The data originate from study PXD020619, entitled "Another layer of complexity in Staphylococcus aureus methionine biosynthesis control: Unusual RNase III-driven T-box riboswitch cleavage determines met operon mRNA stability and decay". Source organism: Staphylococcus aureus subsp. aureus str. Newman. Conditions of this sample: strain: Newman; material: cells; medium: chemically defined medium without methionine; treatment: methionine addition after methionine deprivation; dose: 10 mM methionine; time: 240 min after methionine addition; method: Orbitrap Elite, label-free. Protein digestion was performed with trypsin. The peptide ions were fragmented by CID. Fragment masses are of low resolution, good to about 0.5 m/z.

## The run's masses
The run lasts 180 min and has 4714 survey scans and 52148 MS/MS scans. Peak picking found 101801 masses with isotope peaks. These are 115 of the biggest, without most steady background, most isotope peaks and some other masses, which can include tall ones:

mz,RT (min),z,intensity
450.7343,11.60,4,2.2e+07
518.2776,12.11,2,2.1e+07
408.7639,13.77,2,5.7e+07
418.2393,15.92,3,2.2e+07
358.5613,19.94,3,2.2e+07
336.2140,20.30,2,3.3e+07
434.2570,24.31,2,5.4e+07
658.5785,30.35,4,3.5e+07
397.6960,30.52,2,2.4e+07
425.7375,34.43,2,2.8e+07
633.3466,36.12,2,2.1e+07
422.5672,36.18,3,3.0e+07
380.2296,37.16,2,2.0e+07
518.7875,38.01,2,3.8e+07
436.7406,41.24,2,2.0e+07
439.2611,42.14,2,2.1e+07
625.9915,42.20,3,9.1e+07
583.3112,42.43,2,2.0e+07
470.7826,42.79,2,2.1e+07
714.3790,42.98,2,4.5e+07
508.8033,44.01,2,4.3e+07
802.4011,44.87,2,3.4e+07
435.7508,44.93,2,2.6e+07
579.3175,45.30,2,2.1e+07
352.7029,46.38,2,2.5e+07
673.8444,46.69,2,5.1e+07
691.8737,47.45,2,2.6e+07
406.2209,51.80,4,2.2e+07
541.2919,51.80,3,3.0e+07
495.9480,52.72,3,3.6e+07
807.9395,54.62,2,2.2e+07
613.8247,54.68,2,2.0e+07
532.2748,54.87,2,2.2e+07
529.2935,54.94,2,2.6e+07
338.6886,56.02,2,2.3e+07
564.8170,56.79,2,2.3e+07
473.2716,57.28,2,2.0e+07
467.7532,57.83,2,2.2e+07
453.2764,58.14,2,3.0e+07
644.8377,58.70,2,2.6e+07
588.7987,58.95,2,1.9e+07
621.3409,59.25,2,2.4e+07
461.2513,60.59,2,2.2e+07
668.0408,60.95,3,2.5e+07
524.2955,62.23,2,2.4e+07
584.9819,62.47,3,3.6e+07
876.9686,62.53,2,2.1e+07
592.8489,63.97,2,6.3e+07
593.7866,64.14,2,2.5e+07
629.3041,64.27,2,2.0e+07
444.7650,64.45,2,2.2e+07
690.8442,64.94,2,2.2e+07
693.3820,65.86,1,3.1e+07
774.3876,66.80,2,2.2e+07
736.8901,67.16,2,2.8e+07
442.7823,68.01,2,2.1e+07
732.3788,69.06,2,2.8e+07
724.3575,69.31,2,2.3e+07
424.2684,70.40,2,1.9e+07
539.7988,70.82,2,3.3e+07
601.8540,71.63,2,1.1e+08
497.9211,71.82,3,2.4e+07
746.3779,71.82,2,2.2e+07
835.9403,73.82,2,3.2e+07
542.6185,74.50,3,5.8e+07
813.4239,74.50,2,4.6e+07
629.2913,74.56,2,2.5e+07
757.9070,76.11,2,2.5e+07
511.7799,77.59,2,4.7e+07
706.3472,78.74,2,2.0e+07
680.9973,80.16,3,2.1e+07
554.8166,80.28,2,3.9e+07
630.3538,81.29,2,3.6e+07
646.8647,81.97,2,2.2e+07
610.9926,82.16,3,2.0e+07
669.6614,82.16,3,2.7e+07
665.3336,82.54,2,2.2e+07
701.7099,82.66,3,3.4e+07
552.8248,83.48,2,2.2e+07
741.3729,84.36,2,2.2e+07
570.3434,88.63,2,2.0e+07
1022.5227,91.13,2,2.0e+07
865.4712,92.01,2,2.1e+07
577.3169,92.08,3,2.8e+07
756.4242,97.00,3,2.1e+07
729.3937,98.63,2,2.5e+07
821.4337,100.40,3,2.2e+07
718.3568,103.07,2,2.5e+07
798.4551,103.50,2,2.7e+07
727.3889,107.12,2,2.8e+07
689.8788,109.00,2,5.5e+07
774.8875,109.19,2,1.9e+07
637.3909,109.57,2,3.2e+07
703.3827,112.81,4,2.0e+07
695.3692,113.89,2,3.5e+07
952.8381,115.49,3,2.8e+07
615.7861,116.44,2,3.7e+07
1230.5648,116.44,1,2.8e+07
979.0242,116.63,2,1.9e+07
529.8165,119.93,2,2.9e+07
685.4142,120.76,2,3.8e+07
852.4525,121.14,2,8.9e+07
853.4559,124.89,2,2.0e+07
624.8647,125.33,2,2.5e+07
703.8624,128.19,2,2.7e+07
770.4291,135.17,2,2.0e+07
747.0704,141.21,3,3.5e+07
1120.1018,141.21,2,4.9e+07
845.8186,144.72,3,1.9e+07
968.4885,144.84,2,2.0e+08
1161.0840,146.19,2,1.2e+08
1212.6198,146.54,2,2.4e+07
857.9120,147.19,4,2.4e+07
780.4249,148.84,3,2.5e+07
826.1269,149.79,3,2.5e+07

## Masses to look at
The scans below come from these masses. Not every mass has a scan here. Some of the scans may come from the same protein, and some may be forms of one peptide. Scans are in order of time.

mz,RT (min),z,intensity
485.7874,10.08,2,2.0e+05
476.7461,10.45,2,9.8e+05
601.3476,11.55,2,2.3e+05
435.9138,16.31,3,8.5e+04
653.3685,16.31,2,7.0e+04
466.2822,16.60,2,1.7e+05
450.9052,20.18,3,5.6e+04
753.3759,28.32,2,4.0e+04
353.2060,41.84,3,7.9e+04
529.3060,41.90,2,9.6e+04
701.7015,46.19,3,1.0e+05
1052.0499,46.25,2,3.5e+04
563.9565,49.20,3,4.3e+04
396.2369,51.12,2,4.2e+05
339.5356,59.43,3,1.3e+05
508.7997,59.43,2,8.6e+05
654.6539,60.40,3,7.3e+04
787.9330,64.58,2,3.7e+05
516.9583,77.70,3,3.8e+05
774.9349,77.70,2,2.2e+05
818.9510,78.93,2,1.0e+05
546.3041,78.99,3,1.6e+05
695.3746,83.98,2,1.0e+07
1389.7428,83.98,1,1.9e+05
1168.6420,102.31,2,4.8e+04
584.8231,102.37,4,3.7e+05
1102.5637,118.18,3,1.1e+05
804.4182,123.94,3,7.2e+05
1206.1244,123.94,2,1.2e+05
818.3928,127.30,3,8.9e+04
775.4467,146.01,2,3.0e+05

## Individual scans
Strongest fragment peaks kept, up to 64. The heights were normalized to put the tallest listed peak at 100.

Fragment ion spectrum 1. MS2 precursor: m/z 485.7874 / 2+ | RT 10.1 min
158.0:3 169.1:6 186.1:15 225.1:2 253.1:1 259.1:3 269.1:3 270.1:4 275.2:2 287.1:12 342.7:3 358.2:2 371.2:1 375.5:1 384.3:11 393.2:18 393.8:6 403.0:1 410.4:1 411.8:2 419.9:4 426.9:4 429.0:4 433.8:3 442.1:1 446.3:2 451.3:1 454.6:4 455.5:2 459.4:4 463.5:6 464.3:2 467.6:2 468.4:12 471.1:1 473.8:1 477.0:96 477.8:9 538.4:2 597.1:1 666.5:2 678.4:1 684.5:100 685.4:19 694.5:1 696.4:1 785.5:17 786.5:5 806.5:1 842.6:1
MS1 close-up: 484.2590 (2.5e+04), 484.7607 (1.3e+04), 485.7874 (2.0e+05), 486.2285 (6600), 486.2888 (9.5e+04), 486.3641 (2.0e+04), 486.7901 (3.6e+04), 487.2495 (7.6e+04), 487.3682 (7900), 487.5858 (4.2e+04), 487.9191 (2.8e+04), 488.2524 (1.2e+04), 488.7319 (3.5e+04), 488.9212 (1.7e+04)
Peptide candidates:
1) NATPGGVVKK - 99%
Fragment matches: 158.0 a2 | 169.1 b2-17 | 186.1 b2 | 259.1 a3 | 269.1 b3-18 | 270.1 b3-17 | 287.1 b3 | 342.7 y7(2+) | 384.3 b4 | 393.2 y8(2+) | 429.0 y9(2+) | 477.0 parent-18(2+) | 684.5 y7 | 685.4 y7 iso1 | 696.4 b8 | 785.5 y8 | 786.5 y8 iso1

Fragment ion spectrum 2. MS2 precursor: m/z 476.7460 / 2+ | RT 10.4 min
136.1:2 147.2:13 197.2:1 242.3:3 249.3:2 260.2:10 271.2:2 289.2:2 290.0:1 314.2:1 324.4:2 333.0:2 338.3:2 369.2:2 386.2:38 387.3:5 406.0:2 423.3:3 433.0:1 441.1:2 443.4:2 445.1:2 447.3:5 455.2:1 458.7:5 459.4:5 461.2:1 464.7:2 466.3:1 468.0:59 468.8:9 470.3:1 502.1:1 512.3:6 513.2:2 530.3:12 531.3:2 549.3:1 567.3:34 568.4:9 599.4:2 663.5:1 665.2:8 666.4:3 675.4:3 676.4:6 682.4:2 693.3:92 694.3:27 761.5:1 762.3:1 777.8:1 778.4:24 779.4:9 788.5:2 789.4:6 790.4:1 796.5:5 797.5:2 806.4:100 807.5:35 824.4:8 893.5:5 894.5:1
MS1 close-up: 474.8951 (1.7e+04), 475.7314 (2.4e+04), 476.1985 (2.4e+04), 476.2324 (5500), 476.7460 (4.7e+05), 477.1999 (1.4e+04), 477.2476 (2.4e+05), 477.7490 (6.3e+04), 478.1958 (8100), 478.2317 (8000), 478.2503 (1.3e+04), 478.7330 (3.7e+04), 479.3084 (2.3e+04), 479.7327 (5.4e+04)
Peptide candidates:
1) RNDGSYIK - 99%
Fragment matches: 136.1 Imm-Y | 147.2 y1 | 242.3 y2-18 | 260.2 y2 | 369.2 b3-17 | 386.2 b3 | 387.3 b3 iso1 | 423.3 y3 | 468.0 parent-18(2+) | 512.3 b5-18 | 530.3 b5 | 531.3 b5 iso1 | 567.3 y5 | 568.4 y5 iso1 | 675.4 b6-18 | 676.4 b6-17 | 682.4 y6 | 693.3 b6 | 694.3 b6 iso1 | 778.4 y7-18 or a7 | 789.4 b7-17 | 790.4 b7-17 iso1 | 796.5 y7 | 797.5 y7 iso1 | 806.4 b7 | 807.5 b7 iso1

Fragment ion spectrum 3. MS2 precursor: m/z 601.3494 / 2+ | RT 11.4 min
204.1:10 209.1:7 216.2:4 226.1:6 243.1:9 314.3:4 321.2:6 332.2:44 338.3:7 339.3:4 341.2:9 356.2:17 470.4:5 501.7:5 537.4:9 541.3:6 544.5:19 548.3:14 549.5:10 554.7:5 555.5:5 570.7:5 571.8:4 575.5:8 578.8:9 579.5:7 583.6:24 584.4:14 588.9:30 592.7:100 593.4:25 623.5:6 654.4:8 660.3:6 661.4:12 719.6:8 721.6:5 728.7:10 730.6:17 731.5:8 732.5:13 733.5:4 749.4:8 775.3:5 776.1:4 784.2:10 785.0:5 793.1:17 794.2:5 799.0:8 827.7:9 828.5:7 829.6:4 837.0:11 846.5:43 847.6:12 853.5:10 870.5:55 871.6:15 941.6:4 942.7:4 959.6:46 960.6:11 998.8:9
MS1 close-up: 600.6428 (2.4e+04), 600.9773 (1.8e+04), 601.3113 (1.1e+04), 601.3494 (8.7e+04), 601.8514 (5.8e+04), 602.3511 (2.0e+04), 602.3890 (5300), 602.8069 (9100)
Peptide candidates: no peptide assigned

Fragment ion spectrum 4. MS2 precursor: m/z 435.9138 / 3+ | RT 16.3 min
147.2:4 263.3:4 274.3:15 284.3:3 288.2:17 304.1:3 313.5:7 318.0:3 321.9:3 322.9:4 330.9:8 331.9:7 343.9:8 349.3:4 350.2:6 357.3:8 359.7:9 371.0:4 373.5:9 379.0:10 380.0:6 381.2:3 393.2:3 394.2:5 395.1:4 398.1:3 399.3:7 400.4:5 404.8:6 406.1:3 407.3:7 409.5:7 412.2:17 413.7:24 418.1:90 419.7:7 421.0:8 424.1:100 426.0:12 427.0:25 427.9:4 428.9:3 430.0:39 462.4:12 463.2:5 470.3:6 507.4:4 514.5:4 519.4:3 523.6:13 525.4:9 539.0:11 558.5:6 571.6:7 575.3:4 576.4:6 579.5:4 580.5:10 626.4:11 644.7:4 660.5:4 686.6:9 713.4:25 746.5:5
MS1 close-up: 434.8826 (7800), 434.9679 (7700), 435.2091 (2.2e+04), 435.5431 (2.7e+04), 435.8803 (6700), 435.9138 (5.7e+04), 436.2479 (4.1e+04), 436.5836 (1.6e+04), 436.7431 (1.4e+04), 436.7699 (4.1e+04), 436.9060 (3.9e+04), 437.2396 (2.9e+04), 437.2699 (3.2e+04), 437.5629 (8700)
Peptide candidates:
1) QTHLLSTIQHK - 99%
Fragment matches: 147.2 y1 | 284.3 y2 | 288.2 b5-18(2+) | 357.3 y6(2+) | 359.7 y9(3+) | 412.2 y3 | 413.7 y7(2+) | 430.0 parent-18(3+) | 462.4 b4-18 | 525.4 y4 | 539.0 y9(2+) | 580.5 b10(2+) or y10-18(2+) | 626.4 y5 | 713.4 y6

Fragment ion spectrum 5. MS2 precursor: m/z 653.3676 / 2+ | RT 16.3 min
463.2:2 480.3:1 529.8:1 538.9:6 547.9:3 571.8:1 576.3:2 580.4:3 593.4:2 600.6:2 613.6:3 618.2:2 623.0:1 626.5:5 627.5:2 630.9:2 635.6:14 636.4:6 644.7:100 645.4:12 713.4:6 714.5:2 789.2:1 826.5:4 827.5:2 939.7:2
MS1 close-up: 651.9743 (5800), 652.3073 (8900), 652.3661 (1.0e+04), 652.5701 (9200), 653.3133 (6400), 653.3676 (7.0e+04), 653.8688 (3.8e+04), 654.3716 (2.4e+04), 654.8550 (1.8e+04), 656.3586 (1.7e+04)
Same neutral mass as scan 4, at another charge and at about the same time. Shared peaks include scan 4's y5, y6 and y9(2+).
Peptide candidates:
1) QTHLLSTIQHK - 99%
Fragment matches: 463.2 b4-17 | 538.9 y9(2+) | 576.3 b5-17 | 626.5 y5 | 627.5 y5 iso1 | 644.7 parent-18(2+) | 713.4 y6 | 714.5 y6 iso1 | 826.5 y7 | 827.5 y7 iso1

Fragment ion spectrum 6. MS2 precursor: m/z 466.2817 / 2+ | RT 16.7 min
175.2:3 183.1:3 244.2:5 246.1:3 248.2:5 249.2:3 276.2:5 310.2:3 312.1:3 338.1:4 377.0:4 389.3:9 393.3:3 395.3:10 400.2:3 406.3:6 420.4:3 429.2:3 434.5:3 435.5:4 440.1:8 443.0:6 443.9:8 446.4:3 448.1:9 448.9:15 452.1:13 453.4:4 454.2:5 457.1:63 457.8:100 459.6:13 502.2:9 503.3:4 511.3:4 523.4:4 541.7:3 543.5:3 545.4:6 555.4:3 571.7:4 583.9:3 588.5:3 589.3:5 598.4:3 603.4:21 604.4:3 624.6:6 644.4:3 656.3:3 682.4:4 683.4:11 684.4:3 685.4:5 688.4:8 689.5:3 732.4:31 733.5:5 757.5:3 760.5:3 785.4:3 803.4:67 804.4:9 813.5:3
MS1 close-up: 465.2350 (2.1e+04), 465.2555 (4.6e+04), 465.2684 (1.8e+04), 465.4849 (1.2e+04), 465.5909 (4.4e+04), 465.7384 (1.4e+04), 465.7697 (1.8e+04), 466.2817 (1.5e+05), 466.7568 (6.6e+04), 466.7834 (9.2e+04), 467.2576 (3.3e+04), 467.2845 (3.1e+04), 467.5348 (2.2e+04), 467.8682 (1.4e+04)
Peptide candidates:
1) KAETLLTR - 99%
Fragment matches: 175.2 y1 | 183.1 b2-17 | 276.2 y2 | 312.1 b3-17 | 389.3 y3 | 457.1 parent-18(2+) | 502.2 y4 | 503.3 y4 iso1 | 603.4 y5 | 604.4 y5 iso1 | 656.3 b6 | 732.4 y6 | 733.5 y6 iso1 | 757.5 b7 | 803.4 y7 | 804.4 y7 iso1

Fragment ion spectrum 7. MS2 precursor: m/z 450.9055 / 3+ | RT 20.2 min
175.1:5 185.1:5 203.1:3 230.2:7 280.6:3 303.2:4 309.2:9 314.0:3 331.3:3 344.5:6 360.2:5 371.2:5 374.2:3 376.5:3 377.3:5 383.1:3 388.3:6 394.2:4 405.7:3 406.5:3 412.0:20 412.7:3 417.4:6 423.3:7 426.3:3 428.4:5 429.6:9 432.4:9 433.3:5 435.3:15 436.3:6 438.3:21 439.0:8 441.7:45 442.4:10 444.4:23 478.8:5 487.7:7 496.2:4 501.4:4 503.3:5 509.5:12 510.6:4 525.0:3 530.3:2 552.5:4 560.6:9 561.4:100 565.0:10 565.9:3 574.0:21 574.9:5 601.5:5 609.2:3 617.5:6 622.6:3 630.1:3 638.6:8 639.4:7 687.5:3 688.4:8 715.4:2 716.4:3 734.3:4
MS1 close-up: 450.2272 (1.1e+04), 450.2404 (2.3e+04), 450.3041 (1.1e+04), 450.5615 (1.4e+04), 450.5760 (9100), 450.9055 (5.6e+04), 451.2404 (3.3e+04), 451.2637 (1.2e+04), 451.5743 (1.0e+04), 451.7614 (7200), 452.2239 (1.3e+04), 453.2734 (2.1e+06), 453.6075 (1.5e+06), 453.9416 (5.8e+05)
Peptide candidates:
1) TKFELDNAEKR - 99%
Fragment matches: 175.1 y1 | 230.2 b2 | 303.2 y2 | 309.2 y5(2+) | 377.3 b3 | 432.4 y3 | 503.3 y4 | 561.4 y9(2+) | 734.3 b6

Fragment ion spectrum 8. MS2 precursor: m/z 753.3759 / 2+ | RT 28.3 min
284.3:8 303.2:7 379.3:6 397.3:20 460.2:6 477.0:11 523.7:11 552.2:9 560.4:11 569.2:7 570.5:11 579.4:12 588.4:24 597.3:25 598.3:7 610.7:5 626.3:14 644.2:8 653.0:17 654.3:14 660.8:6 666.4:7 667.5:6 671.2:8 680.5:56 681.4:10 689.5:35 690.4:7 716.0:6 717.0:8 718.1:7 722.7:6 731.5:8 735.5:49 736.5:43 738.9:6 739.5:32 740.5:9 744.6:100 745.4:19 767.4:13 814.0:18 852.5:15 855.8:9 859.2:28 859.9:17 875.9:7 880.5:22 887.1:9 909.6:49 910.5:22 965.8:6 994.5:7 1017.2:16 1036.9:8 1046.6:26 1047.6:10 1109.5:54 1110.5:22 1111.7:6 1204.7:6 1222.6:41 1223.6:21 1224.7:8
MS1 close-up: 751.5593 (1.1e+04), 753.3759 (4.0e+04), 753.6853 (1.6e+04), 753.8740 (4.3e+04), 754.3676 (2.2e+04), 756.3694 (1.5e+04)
Peptide candidates:
1) SNEEHGLINDIHK - 90%
Fragment matches: 284.3 y2 | 303.2 a3 | 379.3 y3-18 | 397.3 y3 | 460.2 b4 | 523.7 y9(2+) | 569.2 a5 | 588.4 y10(2+) | 597.3 b5 | 598.3 b5 iso1 | 626.3 y5 | 653.0 y11(2+) | 654.3 b6 | 680.5 b12(2+) | 739.5 y6 | 740.5 y6 iso1 | 744.6 parent-18(2+) | 767.4 b7 | 852.5 y7 | 880.5 b8 | 909.6 y8 | 910.5 y8 iso1 | 994.5 b9 | 1046.6 y9 | 1047.6 y9 iso1 | 1109.5 b10 | 1110.5 b10 iso1 | 1204.7 b11-18 | 1222.6 b11 | 1223.6 b11 iso1

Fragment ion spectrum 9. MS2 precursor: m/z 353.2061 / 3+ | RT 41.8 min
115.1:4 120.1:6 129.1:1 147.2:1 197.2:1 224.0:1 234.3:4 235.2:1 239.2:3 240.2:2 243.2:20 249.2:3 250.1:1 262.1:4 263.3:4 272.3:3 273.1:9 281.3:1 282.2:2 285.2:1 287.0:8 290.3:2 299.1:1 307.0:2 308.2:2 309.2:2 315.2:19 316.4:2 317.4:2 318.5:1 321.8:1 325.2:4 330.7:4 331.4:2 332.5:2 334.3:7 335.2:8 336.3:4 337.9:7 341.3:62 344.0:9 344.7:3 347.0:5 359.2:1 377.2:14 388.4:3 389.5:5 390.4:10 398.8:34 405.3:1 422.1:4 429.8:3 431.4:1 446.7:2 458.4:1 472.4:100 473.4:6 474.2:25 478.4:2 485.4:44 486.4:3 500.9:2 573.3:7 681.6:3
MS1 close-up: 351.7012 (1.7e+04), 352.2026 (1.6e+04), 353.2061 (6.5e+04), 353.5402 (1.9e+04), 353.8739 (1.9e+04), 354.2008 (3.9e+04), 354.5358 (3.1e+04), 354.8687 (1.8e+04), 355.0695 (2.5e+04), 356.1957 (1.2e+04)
Peptide candidates:
1) GGFDPVPLKK - 99%
Fragment matches: 115.1 b2 | 120.1 Imm-F | 243.2 y4(2+) | 262.1 b3 | 287.0 b6(2+) | 315.2 y8(3+) | 341.3 y6(2+) | 377.2 b4 | 388.4 y3 | 398.8 y7(2+) | 472.4 y8(2+) | 474.2 b5 | 485.4 y4 | 486.4 y4 iso1 | 500.9 y9(2+) | 573.3 b6 | 681.6 y6

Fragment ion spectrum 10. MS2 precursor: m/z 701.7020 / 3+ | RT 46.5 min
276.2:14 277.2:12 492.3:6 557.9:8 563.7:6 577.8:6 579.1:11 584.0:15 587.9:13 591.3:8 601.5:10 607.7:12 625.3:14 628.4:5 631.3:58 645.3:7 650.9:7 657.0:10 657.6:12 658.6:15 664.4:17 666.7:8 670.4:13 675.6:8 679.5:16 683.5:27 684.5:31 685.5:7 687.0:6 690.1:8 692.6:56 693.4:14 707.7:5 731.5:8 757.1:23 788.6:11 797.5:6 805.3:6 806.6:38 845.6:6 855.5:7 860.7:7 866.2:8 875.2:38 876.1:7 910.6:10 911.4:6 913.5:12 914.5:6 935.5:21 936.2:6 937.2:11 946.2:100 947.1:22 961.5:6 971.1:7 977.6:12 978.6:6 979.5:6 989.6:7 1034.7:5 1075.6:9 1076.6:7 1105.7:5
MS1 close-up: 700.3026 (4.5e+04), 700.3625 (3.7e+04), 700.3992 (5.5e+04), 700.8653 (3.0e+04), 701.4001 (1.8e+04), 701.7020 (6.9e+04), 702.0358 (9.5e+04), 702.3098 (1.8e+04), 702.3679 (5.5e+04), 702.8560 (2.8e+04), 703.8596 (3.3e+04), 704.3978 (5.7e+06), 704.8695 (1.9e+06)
Peptide candidates:
1) IVAAHVVTGEHSQYTLYSK - 99%
Fragment matches: 557.9 b11(2+) | 584.0 y15(3+) | 591.3 b6 | 601.5 b12(2+) | 607.7 y16(3+) | 628.4 y10(2+) | 631.3 y17(3+) | 757.1 y13(2+) | 788.6 b15-18(2+) | 806.6 y14(2+) | 875.2 y15(2+) | 910.6 y16(2+) | 935.5 b17(2+) | 937.2 y17-18(2+) | 946.2 y17(2+) | 977.6 b10 | 978.6 b10 iso1 | 989.6 y8

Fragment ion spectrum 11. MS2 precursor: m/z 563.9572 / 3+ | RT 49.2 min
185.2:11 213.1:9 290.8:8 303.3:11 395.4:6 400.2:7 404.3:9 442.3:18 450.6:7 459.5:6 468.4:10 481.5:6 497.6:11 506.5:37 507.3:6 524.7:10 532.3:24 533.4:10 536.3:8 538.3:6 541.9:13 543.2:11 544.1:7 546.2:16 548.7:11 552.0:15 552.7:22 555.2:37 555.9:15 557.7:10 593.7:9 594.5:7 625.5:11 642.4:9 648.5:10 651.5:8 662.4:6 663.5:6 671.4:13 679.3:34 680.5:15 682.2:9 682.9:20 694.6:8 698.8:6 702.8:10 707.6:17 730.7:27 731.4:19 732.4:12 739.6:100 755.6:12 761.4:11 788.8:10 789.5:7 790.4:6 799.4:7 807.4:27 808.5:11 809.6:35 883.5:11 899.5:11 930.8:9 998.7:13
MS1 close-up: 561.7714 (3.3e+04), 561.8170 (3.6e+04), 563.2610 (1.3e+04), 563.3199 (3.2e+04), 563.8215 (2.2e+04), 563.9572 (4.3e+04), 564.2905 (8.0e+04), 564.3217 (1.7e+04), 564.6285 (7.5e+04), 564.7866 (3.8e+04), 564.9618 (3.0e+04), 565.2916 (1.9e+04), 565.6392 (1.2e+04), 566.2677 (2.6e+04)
Peptide candidates:
1) LVDKGELQQFNDQR - 99%
Fragment matches: 185.2 a2 | 213.1 b2 | 303.3 y2 | 400.2 y3-18 | 404.3 y6(2+) | 442.3 b8(2+) | 468.4 y7(2+) | 506.5 b9(2+) | 532.3 y4 | 533.4 y4 iso1 | 642.4 b6 | 662.4 y5-17 | 679.3 y5 | 682.2 y11(2+) | 694.6 b12(2+) | 739.6 y12(2+) | 755.6 b7 | 788.8 y13(2+) | 807.4 y6 | 808.5 y6 iso1 | 883.5 b8

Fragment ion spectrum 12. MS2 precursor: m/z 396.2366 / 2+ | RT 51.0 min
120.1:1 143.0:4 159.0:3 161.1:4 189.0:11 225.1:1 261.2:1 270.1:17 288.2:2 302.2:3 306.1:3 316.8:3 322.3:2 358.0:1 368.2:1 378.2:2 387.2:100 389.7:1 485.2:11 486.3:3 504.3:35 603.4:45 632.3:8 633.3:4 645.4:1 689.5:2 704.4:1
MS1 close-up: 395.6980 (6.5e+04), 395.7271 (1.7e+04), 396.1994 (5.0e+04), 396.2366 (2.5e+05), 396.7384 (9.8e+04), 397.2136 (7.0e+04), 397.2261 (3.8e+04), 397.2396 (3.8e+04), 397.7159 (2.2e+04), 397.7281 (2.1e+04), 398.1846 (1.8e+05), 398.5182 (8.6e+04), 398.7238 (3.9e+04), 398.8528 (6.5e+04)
Peptide candidates:
1) STVPLFK - 80%
Fragment matches: 161.1 a2 | 189.0 b2 | 270.1 b3-18 | 288.2 b3 | 302.2 y5(2+) | 387.2 parent-18(2+) | 504.3 y4 | 603.4 y5

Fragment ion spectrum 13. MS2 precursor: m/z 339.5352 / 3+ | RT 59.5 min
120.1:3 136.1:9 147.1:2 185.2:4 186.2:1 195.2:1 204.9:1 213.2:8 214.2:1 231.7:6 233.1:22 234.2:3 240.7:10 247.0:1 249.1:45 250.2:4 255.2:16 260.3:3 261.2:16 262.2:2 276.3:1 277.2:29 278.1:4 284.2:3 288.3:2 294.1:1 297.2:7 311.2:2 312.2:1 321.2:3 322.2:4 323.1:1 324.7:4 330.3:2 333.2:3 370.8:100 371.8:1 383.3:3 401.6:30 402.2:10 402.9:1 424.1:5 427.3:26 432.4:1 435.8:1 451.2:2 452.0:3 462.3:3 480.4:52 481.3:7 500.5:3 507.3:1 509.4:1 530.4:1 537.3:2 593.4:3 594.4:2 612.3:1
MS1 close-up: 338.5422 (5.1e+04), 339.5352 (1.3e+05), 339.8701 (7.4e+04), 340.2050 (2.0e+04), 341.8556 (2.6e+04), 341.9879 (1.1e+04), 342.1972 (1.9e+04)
Peptide candidates:
1) YLFIPVHK - 99%
Fragment matches: 120.1 Imm-F | 136.1 Imm-Y | 147.1 y1 | 240.7 y4(2+) | 249.1 a2 | 277.2 b2 | 284.2 y2 | 297.2 y5(2+) | 370.8 y6(2+) | 383.3 y3 | 424.1 b3 | 427.3 y7(2+) | 480.4 y4 | 481.3 y4 iso1 | 537.3 b4 | 593.4 y5

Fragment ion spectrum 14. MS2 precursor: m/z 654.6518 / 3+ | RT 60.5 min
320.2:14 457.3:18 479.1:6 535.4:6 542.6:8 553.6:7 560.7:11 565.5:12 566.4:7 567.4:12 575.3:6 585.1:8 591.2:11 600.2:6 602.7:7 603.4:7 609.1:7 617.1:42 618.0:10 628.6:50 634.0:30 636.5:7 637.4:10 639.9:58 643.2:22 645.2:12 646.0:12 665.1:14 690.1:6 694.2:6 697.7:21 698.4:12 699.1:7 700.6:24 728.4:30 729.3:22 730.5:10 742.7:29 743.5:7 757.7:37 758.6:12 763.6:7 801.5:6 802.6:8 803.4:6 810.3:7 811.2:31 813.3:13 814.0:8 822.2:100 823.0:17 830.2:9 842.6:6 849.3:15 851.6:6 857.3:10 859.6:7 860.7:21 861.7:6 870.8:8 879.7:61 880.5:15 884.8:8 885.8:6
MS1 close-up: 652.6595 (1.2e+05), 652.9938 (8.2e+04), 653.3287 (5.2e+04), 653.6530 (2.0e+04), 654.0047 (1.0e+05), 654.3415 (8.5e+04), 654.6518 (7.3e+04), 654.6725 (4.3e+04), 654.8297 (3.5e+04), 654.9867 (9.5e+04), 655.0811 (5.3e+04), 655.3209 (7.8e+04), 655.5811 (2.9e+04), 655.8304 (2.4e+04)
Peptide candidates:
1) [+57.0215]-FDENAC[+57.0215]VIIRDDKGPR - 80%
Fragment matches: 320.2 b2 | 457.3 y4 | 585.1 y10(2+) | 617.1 b5-17 | 618.0 b5-17 iso1 | 665.1 y11(2+) | 700.6 y12(2+) | 757.7 y13(2+) | 822.2 y14(2+) | 879.7 y15(2+)

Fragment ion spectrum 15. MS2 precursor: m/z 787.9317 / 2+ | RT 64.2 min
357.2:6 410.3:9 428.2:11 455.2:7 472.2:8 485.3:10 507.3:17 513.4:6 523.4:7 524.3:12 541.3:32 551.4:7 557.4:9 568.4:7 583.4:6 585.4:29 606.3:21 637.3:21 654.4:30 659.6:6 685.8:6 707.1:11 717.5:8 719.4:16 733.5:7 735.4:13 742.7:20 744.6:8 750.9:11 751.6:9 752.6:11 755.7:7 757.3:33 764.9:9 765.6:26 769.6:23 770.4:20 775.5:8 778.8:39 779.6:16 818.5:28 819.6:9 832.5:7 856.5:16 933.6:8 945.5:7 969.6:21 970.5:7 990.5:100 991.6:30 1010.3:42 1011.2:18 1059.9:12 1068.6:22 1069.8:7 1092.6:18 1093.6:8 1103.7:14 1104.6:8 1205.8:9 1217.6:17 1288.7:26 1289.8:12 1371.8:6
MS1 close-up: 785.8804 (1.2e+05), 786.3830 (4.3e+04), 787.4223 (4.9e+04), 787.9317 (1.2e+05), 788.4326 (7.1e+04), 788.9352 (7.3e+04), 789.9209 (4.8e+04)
Peptide candidates:
1) [+57.0215]-KTANIGDVIVC[+57.0215]TVK - 45%
2) K[+57.0215]TANIGDVIVC[+57.0215]TVK - 30%
Fragment matches for the first candidate: 455.2 b4-17 | 472.2 b4 | 485.3 b9(2+) | 507.3 y4 | 557.4 a5 | 568.4 b5-17 | 585.4 b5 | 606.3 y5 | 719.4 y6 | 757.3 b7 | 778.8 parent-18(2+) | 818.5 y7 | 819.6 y7 iso1 | 856.5 b8 | 933.6 y8 | 969.6 b9 | 970.5 b9 iso1 | 990.5 y9 | 991.6 y9 iso1 | 1068.6 b10 | 1069.8 b10 iso1 | 1103.7 y10 | 1104.6 y10 iso1 | 1217.6 y11 | 1288.7 y12 | 1289.8 y12 iso1 | 1371.8 y13-18

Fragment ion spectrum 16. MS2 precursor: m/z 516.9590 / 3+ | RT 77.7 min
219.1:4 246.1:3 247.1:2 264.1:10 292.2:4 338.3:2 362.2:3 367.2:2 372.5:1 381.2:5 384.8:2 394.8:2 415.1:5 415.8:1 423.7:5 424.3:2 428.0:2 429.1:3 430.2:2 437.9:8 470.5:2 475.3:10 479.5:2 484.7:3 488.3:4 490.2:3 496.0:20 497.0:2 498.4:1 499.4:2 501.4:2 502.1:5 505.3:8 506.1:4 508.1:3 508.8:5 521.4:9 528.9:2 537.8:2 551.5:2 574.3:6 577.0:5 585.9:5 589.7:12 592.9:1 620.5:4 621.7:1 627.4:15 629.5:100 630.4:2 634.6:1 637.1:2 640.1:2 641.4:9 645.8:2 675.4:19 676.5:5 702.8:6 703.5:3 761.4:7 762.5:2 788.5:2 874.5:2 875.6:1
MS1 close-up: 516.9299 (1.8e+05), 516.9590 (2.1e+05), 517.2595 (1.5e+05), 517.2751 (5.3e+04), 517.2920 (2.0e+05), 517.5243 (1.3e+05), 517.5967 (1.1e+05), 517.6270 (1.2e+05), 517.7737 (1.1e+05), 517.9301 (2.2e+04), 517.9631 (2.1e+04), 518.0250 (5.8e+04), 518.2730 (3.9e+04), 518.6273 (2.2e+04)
Peptide candidates:
1) FEKDQLITVITNK - 99%
Fragment matches: 338.3 y6(2+) | 362.2 y3 | 381.2 b6(2+) | 437.9 b7(2+) | 475.3 y4 | 488.3 b8(2+) | 574.3 y5 | 675.4 y6 | 676.5 y6 iso1 | 761.4 b6 | 762.5 b6 iso1 | 788.5 y7 | 874.5 b7 | 875.6 b7 iso1

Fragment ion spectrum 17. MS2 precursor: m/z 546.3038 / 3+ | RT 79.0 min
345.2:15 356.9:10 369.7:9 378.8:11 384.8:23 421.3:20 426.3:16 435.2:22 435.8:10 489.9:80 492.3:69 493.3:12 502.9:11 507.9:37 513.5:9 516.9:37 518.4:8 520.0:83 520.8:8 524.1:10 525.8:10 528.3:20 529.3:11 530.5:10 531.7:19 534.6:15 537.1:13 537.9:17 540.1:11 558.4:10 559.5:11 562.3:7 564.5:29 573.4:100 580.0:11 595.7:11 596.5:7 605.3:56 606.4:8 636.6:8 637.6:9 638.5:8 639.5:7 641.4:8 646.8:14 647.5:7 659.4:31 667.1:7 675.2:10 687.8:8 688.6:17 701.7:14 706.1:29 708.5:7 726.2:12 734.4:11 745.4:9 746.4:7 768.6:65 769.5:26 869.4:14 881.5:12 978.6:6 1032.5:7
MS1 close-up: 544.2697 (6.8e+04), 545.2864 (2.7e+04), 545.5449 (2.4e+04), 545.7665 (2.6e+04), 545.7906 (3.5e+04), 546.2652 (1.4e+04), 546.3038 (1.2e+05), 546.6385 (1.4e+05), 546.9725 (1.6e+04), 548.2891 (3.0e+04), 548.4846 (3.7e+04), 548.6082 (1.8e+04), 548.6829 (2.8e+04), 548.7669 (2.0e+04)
Peptide candidates:
1) TKNVDTPLYLFPTK - 99%
Fragment matches: 345.2 y3 | 378.8 b7(2+) | 384.8 y6(2+) | 426.3 b8-18(2+) or b4-17 | 435.2 b8(2+) | 489.9 y8(2+) | 492.3 y4 | 493.3 y4 iso1 | 507.9 b9-18(2+) | 516.9 b9(2+) | 558.4 b5 | 573.4 b10(2+) | 605.3 y5 | 606.4 y5 iso1 | 641.4 b6-18 | 646.8 b11(2+) | 647.5 y11(2+) | 659.4 b6 | 768.6 y13(2+) | 869.4 b8 | 881.5 y7 | 978.6 y8 | 1032.5 b9

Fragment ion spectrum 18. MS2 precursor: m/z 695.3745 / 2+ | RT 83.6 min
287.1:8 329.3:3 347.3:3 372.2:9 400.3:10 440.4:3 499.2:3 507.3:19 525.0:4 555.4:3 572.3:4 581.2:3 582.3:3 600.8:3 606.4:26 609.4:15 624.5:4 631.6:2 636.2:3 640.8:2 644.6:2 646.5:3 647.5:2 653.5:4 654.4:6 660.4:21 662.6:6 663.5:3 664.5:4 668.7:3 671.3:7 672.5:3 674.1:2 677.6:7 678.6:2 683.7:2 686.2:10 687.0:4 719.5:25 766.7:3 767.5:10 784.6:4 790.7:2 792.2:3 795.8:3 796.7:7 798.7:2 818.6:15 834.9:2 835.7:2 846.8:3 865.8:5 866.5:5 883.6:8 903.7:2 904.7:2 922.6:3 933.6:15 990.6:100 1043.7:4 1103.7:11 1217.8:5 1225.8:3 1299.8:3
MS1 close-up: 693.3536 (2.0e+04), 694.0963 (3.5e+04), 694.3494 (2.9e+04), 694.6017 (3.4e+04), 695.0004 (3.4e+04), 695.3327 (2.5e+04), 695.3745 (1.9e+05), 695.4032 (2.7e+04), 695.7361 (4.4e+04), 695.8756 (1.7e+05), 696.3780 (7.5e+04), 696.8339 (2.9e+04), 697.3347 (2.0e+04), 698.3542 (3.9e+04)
Peptide candidates:
1) TANIGDVIVC[+57.0215]TVK - 99%
Fragment matches: 287.1 b3 | 329.3 y3-18 | 347.3 y3 | 372.2 a4 | 400.3 b4 | 440.4 b5-17 | 507.3 y4 | 555.4 b6-17 | 572.3 b6 | 606.4 y5 | 609.4 y11(2+) | 654.4 b7-17 | 671.3 b7 | 672.5 b7 iso1 | 686.2 parent-18(2+) | 719.5 y6 | 767.5 b8-17 | 784.6 b8 | 818.6 y7 | 866.5 b9-17 | 883.6 b9 | 933.6 y8 | 990.6 y9 | 1043.7 b10 | 1103.7 y10 | 1217.8 y11

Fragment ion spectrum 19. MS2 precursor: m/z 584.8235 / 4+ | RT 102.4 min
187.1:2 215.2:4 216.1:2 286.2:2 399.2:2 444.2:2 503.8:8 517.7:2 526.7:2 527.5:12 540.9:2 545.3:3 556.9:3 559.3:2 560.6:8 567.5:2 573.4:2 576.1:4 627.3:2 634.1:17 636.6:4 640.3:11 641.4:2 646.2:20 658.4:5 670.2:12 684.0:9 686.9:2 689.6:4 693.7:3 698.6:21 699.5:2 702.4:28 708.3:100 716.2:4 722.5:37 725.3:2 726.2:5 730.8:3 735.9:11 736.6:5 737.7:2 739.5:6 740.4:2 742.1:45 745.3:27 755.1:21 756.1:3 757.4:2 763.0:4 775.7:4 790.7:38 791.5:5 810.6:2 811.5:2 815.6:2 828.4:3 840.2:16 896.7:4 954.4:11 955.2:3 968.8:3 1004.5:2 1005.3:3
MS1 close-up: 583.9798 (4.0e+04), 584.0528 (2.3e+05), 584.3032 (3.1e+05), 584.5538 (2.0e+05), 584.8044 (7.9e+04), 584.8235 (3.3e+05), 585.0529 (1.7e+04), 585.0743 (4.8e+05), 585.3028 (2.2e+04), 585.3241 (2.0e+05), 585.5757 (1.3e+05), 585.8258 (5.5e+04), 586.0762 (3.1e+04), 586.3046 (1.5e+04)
Peptide candidates:
1) LTNTDIVALEGEHKELEALIK - 99%
Fragment matches: 215.2 b2 | 444.2 y4 | 540.9 y9(2+) | 545.3 b5 | 634.1 y11(2+) | 640.3 b6-18 | 658.4 b6 | 670.2 y18(3+) | 698.6 y12(2+) | 702.4 y19-18(3+) or y19-17(3+) | 708.3 y19(3+) | 735.9 y20-18(3+) | 739.5 b7-18 | 740.4 b7-18 iso1 | 742.1 y20(3+) | 755.1 y13(2+) | 790.7 y14(2+) | 828.4 b8 | 840.2 y15(2+) | 896.7 y16(2+) | 954.4 y17(2+) | 1004.5 y18(2+)

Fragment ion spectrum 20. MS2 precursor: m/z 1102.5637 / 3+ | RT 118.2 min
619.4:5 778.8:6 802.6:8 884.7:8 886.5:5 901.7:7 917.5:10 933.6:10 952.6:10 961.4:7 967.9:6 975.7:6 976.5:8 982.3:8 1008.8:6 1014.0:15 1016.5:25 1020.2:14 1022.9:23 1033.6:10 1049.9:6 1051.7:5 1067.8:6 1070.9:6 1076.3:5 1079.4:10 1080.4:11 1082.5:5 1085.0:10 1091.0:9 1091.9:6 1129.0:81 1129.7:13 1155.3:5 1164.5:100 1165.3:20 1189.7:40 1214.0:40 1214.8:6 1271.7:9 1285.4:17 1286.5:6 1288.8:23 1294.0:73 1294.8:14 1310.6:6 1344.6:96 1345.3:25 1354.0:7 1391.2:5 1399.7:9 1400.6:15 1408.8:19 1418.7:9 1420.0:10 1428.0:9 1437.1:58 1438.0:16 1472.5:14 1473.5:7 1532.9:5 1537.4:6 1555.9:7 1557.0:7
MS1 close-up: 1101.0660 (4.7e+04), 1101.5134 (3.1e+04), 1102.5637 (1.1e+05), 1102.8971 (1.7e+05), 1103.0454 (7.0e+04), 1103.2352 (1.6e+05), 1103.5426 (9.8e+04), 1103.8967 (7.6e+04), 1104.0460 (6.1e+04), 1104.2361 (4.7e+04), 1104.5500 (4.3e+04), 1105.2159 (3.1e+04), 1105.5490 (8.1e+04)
Peptide candidates:
1) FTNAGQTC[+57.0215]VAPDYILVHESVKDDLITALSK - 90%
Fragment matches: 619.4 b6 | 884.7 y16(2+) | 961.4 b9-18 | 975.7 y9 | 1020.2 y28(3+) | 1022.9 y18(2+) | 1033.6 b10-17 | 1080.4 y19(2+) | 1129.0 y20(2+) | 1155.3 y21-18(2+) | 1164.5 y21(2+) | 1214.0 y22(2+) | 1271.7 y12-18 | 1294.0 y23(2+) | 1344.6 y24(2+) | 1418.7 y13 | 1437.1 y26(2+) | 1472.5 y27(2+) | 1555.9 y14 | 1557.0 y14 iso1

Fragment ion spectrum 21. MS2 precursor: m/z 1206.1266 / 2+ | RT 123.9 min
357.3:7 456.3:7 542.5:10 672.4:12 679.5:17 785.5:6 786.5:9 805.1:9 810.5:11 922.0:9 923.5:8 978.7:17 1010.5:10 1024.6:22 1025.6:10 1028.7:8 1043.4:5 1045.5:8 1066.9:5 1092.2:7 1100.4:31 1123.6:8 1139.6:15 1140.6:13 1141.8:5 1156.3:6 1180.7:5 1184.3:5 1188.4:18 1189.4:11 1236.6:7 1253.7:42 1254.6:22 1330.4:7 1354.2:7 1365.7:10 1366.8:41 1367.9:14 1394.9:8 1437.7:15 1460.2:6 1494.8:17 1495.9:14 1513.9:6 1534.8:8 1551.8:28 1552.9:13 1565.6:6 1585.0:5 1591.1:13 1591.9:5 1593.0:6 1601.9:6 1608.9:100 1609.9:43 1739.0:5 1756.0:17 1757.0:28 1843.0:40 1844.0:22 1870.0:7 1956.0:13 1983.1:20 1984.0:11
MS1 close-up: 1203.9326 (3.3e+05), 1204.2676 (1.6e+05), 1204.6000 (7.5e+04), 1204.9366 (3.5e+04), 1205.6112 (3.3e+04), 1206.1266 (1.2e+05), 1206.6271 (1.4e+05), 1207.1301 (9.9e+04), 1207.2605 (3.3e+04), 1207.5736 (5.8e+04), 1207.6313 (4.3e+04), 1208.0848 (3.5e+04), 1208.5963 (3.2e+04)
Peptide candidates:
1) VINELSFGGGAINDTLMHLANPK - 99%
Fragment matches: 456.3 b4 | 542.5 y5 | 679.5 y6 | 785.5 b7-18 | 786.5 b7-17 | 805.1 y16(2+) | 810.5 y7 | 922.0 y18(2+) | 923.5 y8 | 978.7 y19(2+) | 1024.6 y9 | 1025.6 y9 iso1 | 1045.5 b11 | 1100.4 y21(2+) | 1139.6 y10 | 1236.6 y11-17 | 1253.7 y11 | 1254.6 y11 iso1 | 1366.8 y12 | 1367.9 y12 iso1 | 1437.7 y13 | 1494.8 y14 | 1495.9 y14 iso1 | 1534.8 y15-17 | 1551.8 y15 | 1552.9 y15 iso1 | 1585.0 b16-17 | 1601.9 b16 | 1608.9 y16 | 1609.9 y16 iso1 | 1739.0 y17-17 | 1756.0 y17 | 1843.0 y18 | 1844.0 y18 iso1 | 1870.0 b18 | 1956.0 y19 | 1983.1 b19 | 1984.0 b19 iso1

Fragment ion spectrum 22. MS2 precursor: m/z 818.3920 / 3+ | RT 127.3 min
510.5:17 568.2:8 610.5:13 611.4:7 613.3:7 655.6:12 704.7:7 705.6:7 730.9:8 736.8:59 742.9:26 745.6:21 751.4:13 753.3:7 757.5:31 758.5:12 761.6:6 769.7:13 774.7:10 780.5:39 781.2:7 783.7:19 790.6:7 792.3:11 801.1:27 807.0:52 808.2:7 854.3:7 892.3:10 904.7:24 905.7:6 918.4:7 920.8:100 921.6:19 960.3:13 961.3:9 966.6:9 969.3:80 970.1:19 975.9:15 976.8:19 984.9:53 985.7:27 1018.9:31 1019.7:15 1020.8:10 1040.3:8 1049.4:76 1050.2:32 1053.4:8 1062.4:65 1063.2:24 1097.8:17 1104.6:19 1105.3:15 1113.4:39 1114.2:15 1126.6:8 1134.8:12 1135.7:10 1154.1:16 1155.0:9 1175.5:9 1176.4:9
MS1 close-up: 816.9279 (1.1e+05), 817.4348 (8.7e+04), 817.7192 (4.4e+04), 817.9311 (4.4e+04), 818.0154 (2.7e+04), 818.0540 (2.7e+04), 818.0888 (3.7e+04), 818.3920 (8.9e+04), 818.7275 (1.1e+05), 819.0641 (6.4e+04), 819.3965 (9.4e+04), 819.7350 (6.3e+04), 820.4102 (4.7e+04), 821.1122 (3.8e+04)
Peptide candidates:
1) DSQSVETAMRDVDYVFHAAALK - 90%
Fragment matches: 510.5 y9(2+) | 610.5 y6 | 757.5 y7 | 758.5 y7 iso1 | 780.5 y21(3+) | 854.3 y15(2+) | 904.7 y16(2+) | 969.3 y17(2+) | 1018.9 y18(2+) | 1062.4 y19(2+) or b19(2+) | 1097.8 b20(2+) | 1154.1 b21(2+)

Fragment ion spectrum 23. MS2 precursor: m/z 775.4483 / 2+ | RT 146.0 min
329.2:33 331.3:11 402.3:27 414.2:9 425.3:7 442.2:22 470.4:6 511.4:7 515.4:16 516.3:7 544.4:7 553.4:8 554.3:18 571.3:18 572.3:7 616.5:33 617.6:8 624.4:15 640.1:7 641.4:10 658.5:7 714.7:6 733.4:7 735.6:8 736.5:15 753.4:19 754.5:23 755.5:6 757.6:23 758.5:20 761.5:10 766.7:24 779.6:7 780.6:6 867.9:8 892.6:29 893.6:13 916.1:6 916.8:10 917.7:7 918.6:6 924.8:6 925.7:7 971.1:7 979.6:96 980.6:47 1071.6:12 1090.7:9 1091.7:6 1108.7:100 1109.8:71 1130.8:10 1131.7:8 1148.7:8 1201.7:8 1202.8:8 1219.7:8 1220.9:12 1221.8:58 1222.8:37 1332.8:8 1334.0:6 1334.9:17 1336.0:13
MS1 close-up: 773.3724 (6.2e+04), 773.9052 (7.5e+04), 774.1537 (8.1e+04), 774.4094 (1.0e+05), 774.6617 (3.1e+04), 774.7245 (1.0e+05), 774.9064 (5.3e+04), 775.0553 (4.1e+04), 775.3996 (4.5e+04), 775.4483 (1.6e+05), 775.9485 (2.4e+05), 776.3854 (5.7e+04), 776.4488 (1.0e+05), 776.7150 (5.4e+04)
Peptide candidates:
1) TNLLESIYTLALAK - 99%
Fragment matches: 329.2 b3 | 331.3 y3 | 402.3 y4 | 425.3 b4-17 | 442.2 b4 | 515.4 y5 | 516.3 y5 iso1 | 553.4 b5-18 | 554.3 b5-17 | 571.3 b5 | 572.3 b5 iso1 | 616.5 y6 | 617.6 y6 iso1 | 641.4 b6-17 | 658.5 b6 | 753.4 b7-18 | 754.5 b7-17 | 755.5 b7-17 iso1 | 761.5 y7-18 | 766.7 parent-18(2+) | 779.6 y7 | 892.6 y8 | 893.6 y8 iso1 | 979.6 y9 | 980.6 y9 iso1 | 1090.7 y10-18 | 1108.7 y10 | 1109.8 y10 iso1 | 1148.7 b10 | 1201.7 b11-18 | 1202.8 b11-17 | 1219.7 b11 | 1221.8 y11 | 1222.8 y11 iso1 | 1332.8 b12 | 1334.0 b12 iso1 | 1334.9 y12 | 1336.0 y12 iso1

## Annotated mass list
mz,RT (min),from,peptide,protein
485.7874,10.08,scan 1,NATPGGVVKK,rplN
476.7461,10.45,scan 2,RNDGSYIK,rplN
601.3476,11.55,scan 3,unknown,-
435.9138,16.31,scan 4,QTHLLSTIQHK,recF
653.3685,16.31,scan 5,QTHLLSTIQHK,recF
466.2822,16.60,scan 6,KAETLLTR,capE
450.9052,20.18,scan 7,TKFELDNAEKR,parC
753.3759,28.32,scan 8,SNEEHGLINDIHK,parC
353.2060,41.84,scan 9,GGFDPVPLKK,SAV1795
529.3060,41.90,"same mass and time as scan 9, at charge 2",GGFDPVPLKK,SAV1795
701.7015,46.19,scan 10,IVAAHVVTGEHSQYTLYSK,parC
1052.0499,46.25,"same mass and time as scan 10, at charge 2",IVAAHVVTGEHSQYTLYSK,parC
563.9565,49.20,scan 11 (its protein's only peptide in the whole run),LVDKGELQQFNDQR,glpQ (rests on one peptide)
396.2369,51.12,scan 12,STVPLFK (uncertain),"parC, if the peptide is right"
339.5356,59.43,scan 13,YLFIPVHK,parC
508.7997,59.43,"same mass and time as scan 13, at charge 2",YLFIPVHK,parC
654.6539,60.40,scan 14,[+57.0215]-FDENAC[+57.0215]VIIRDDKGPR (uncertain),"rplN, if the peptide is right"
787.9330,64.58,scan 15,[+57.0215]-KTANIGDVIVC[+57.0215]TVK (only a guess),"rplN, if the peptide is right"
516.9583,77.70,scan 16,FEKDQLITVITNK,parC
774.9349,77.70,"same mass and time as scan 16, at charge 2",FEKDQLITVITNK,parC
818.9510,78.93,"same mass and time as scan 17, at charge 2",TKNVDTPLYLFPTK,Aldehyde dehydrogenase (A0A0H3KDU5)
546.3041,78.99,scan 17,TKNVDTPLYLFPTK,Aldehyde dehydrogenase (A0A0H3KDU5)
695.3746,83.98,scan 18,TANIGDVIVC[+57.0215]TVK,rplN
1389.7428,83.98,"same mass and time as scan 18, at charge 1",TANIGDVIVC[+57.0215]TVK,rplN
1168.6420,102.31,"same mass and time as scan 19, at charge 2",LTNTDIVALEGEHKELEALIK,parC
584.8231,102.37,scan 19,LTNTDIVALEGEHKELEALIK,parC
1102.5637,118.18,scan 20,FTNAGQTC[+57.0215]VAPDYILVHESVKDDLITALSK,Aldehyde dehydrogenase (A0A0H3KDU5)
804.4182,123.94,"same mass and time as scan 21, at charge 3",VINELSFGGGAINDTLMHLANPK,Aldehyde dehydrogenase (A0A0H3KDU5)
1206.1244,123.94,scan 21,VINELSFGGGAINDTLMHLANPK,Aldehyde dehydrogenase (A0A0H3KDU5)
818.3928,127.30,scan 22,DSQSVETAMRDVDYVFHAAALK,capE
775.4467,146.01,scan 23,TNLLESIYTLALAK,recF

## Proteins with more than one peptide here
- Scans 1, 2 and 18: 3 peptides of Large ribosomal subunit protein uL14 (rplN, A6QJ82). These scans cover residues 32-54 and 71-78 of its 122 residues. Scans 14 and 15 may belong here too.
- Scans 4, 5 and 23: 2 peptides of DNA replication and repair protein RecF (recF, A6QD43). These scans cover residues 37-50 and 327-337 of its 370 residues.
- Scans 6 and 22: 2 peptides of UDP-glucose 4-epimerase (capE, A0A0H3K6B9). These scans cover residues 63-84 and 259-266 of its 342 residues.
- Scans 7, 8, 10, 13, 16 and 19: 6 peptides of DNA topoisomerase 4 subunit A (parC, Q93KF4). These scans cover residues 362-372, 428-448, 558-565, 648-660 and 744-775 of its 800 residues. Scan 12 may belong here too.
- Scans 17, 20 and 21: 3 peptides of Aldehyde dehydrogenase (NWMN_1858, A0A0H3KDU5). These scans cover residues 84-97, 237-266 and 379-401 of its 459 residues.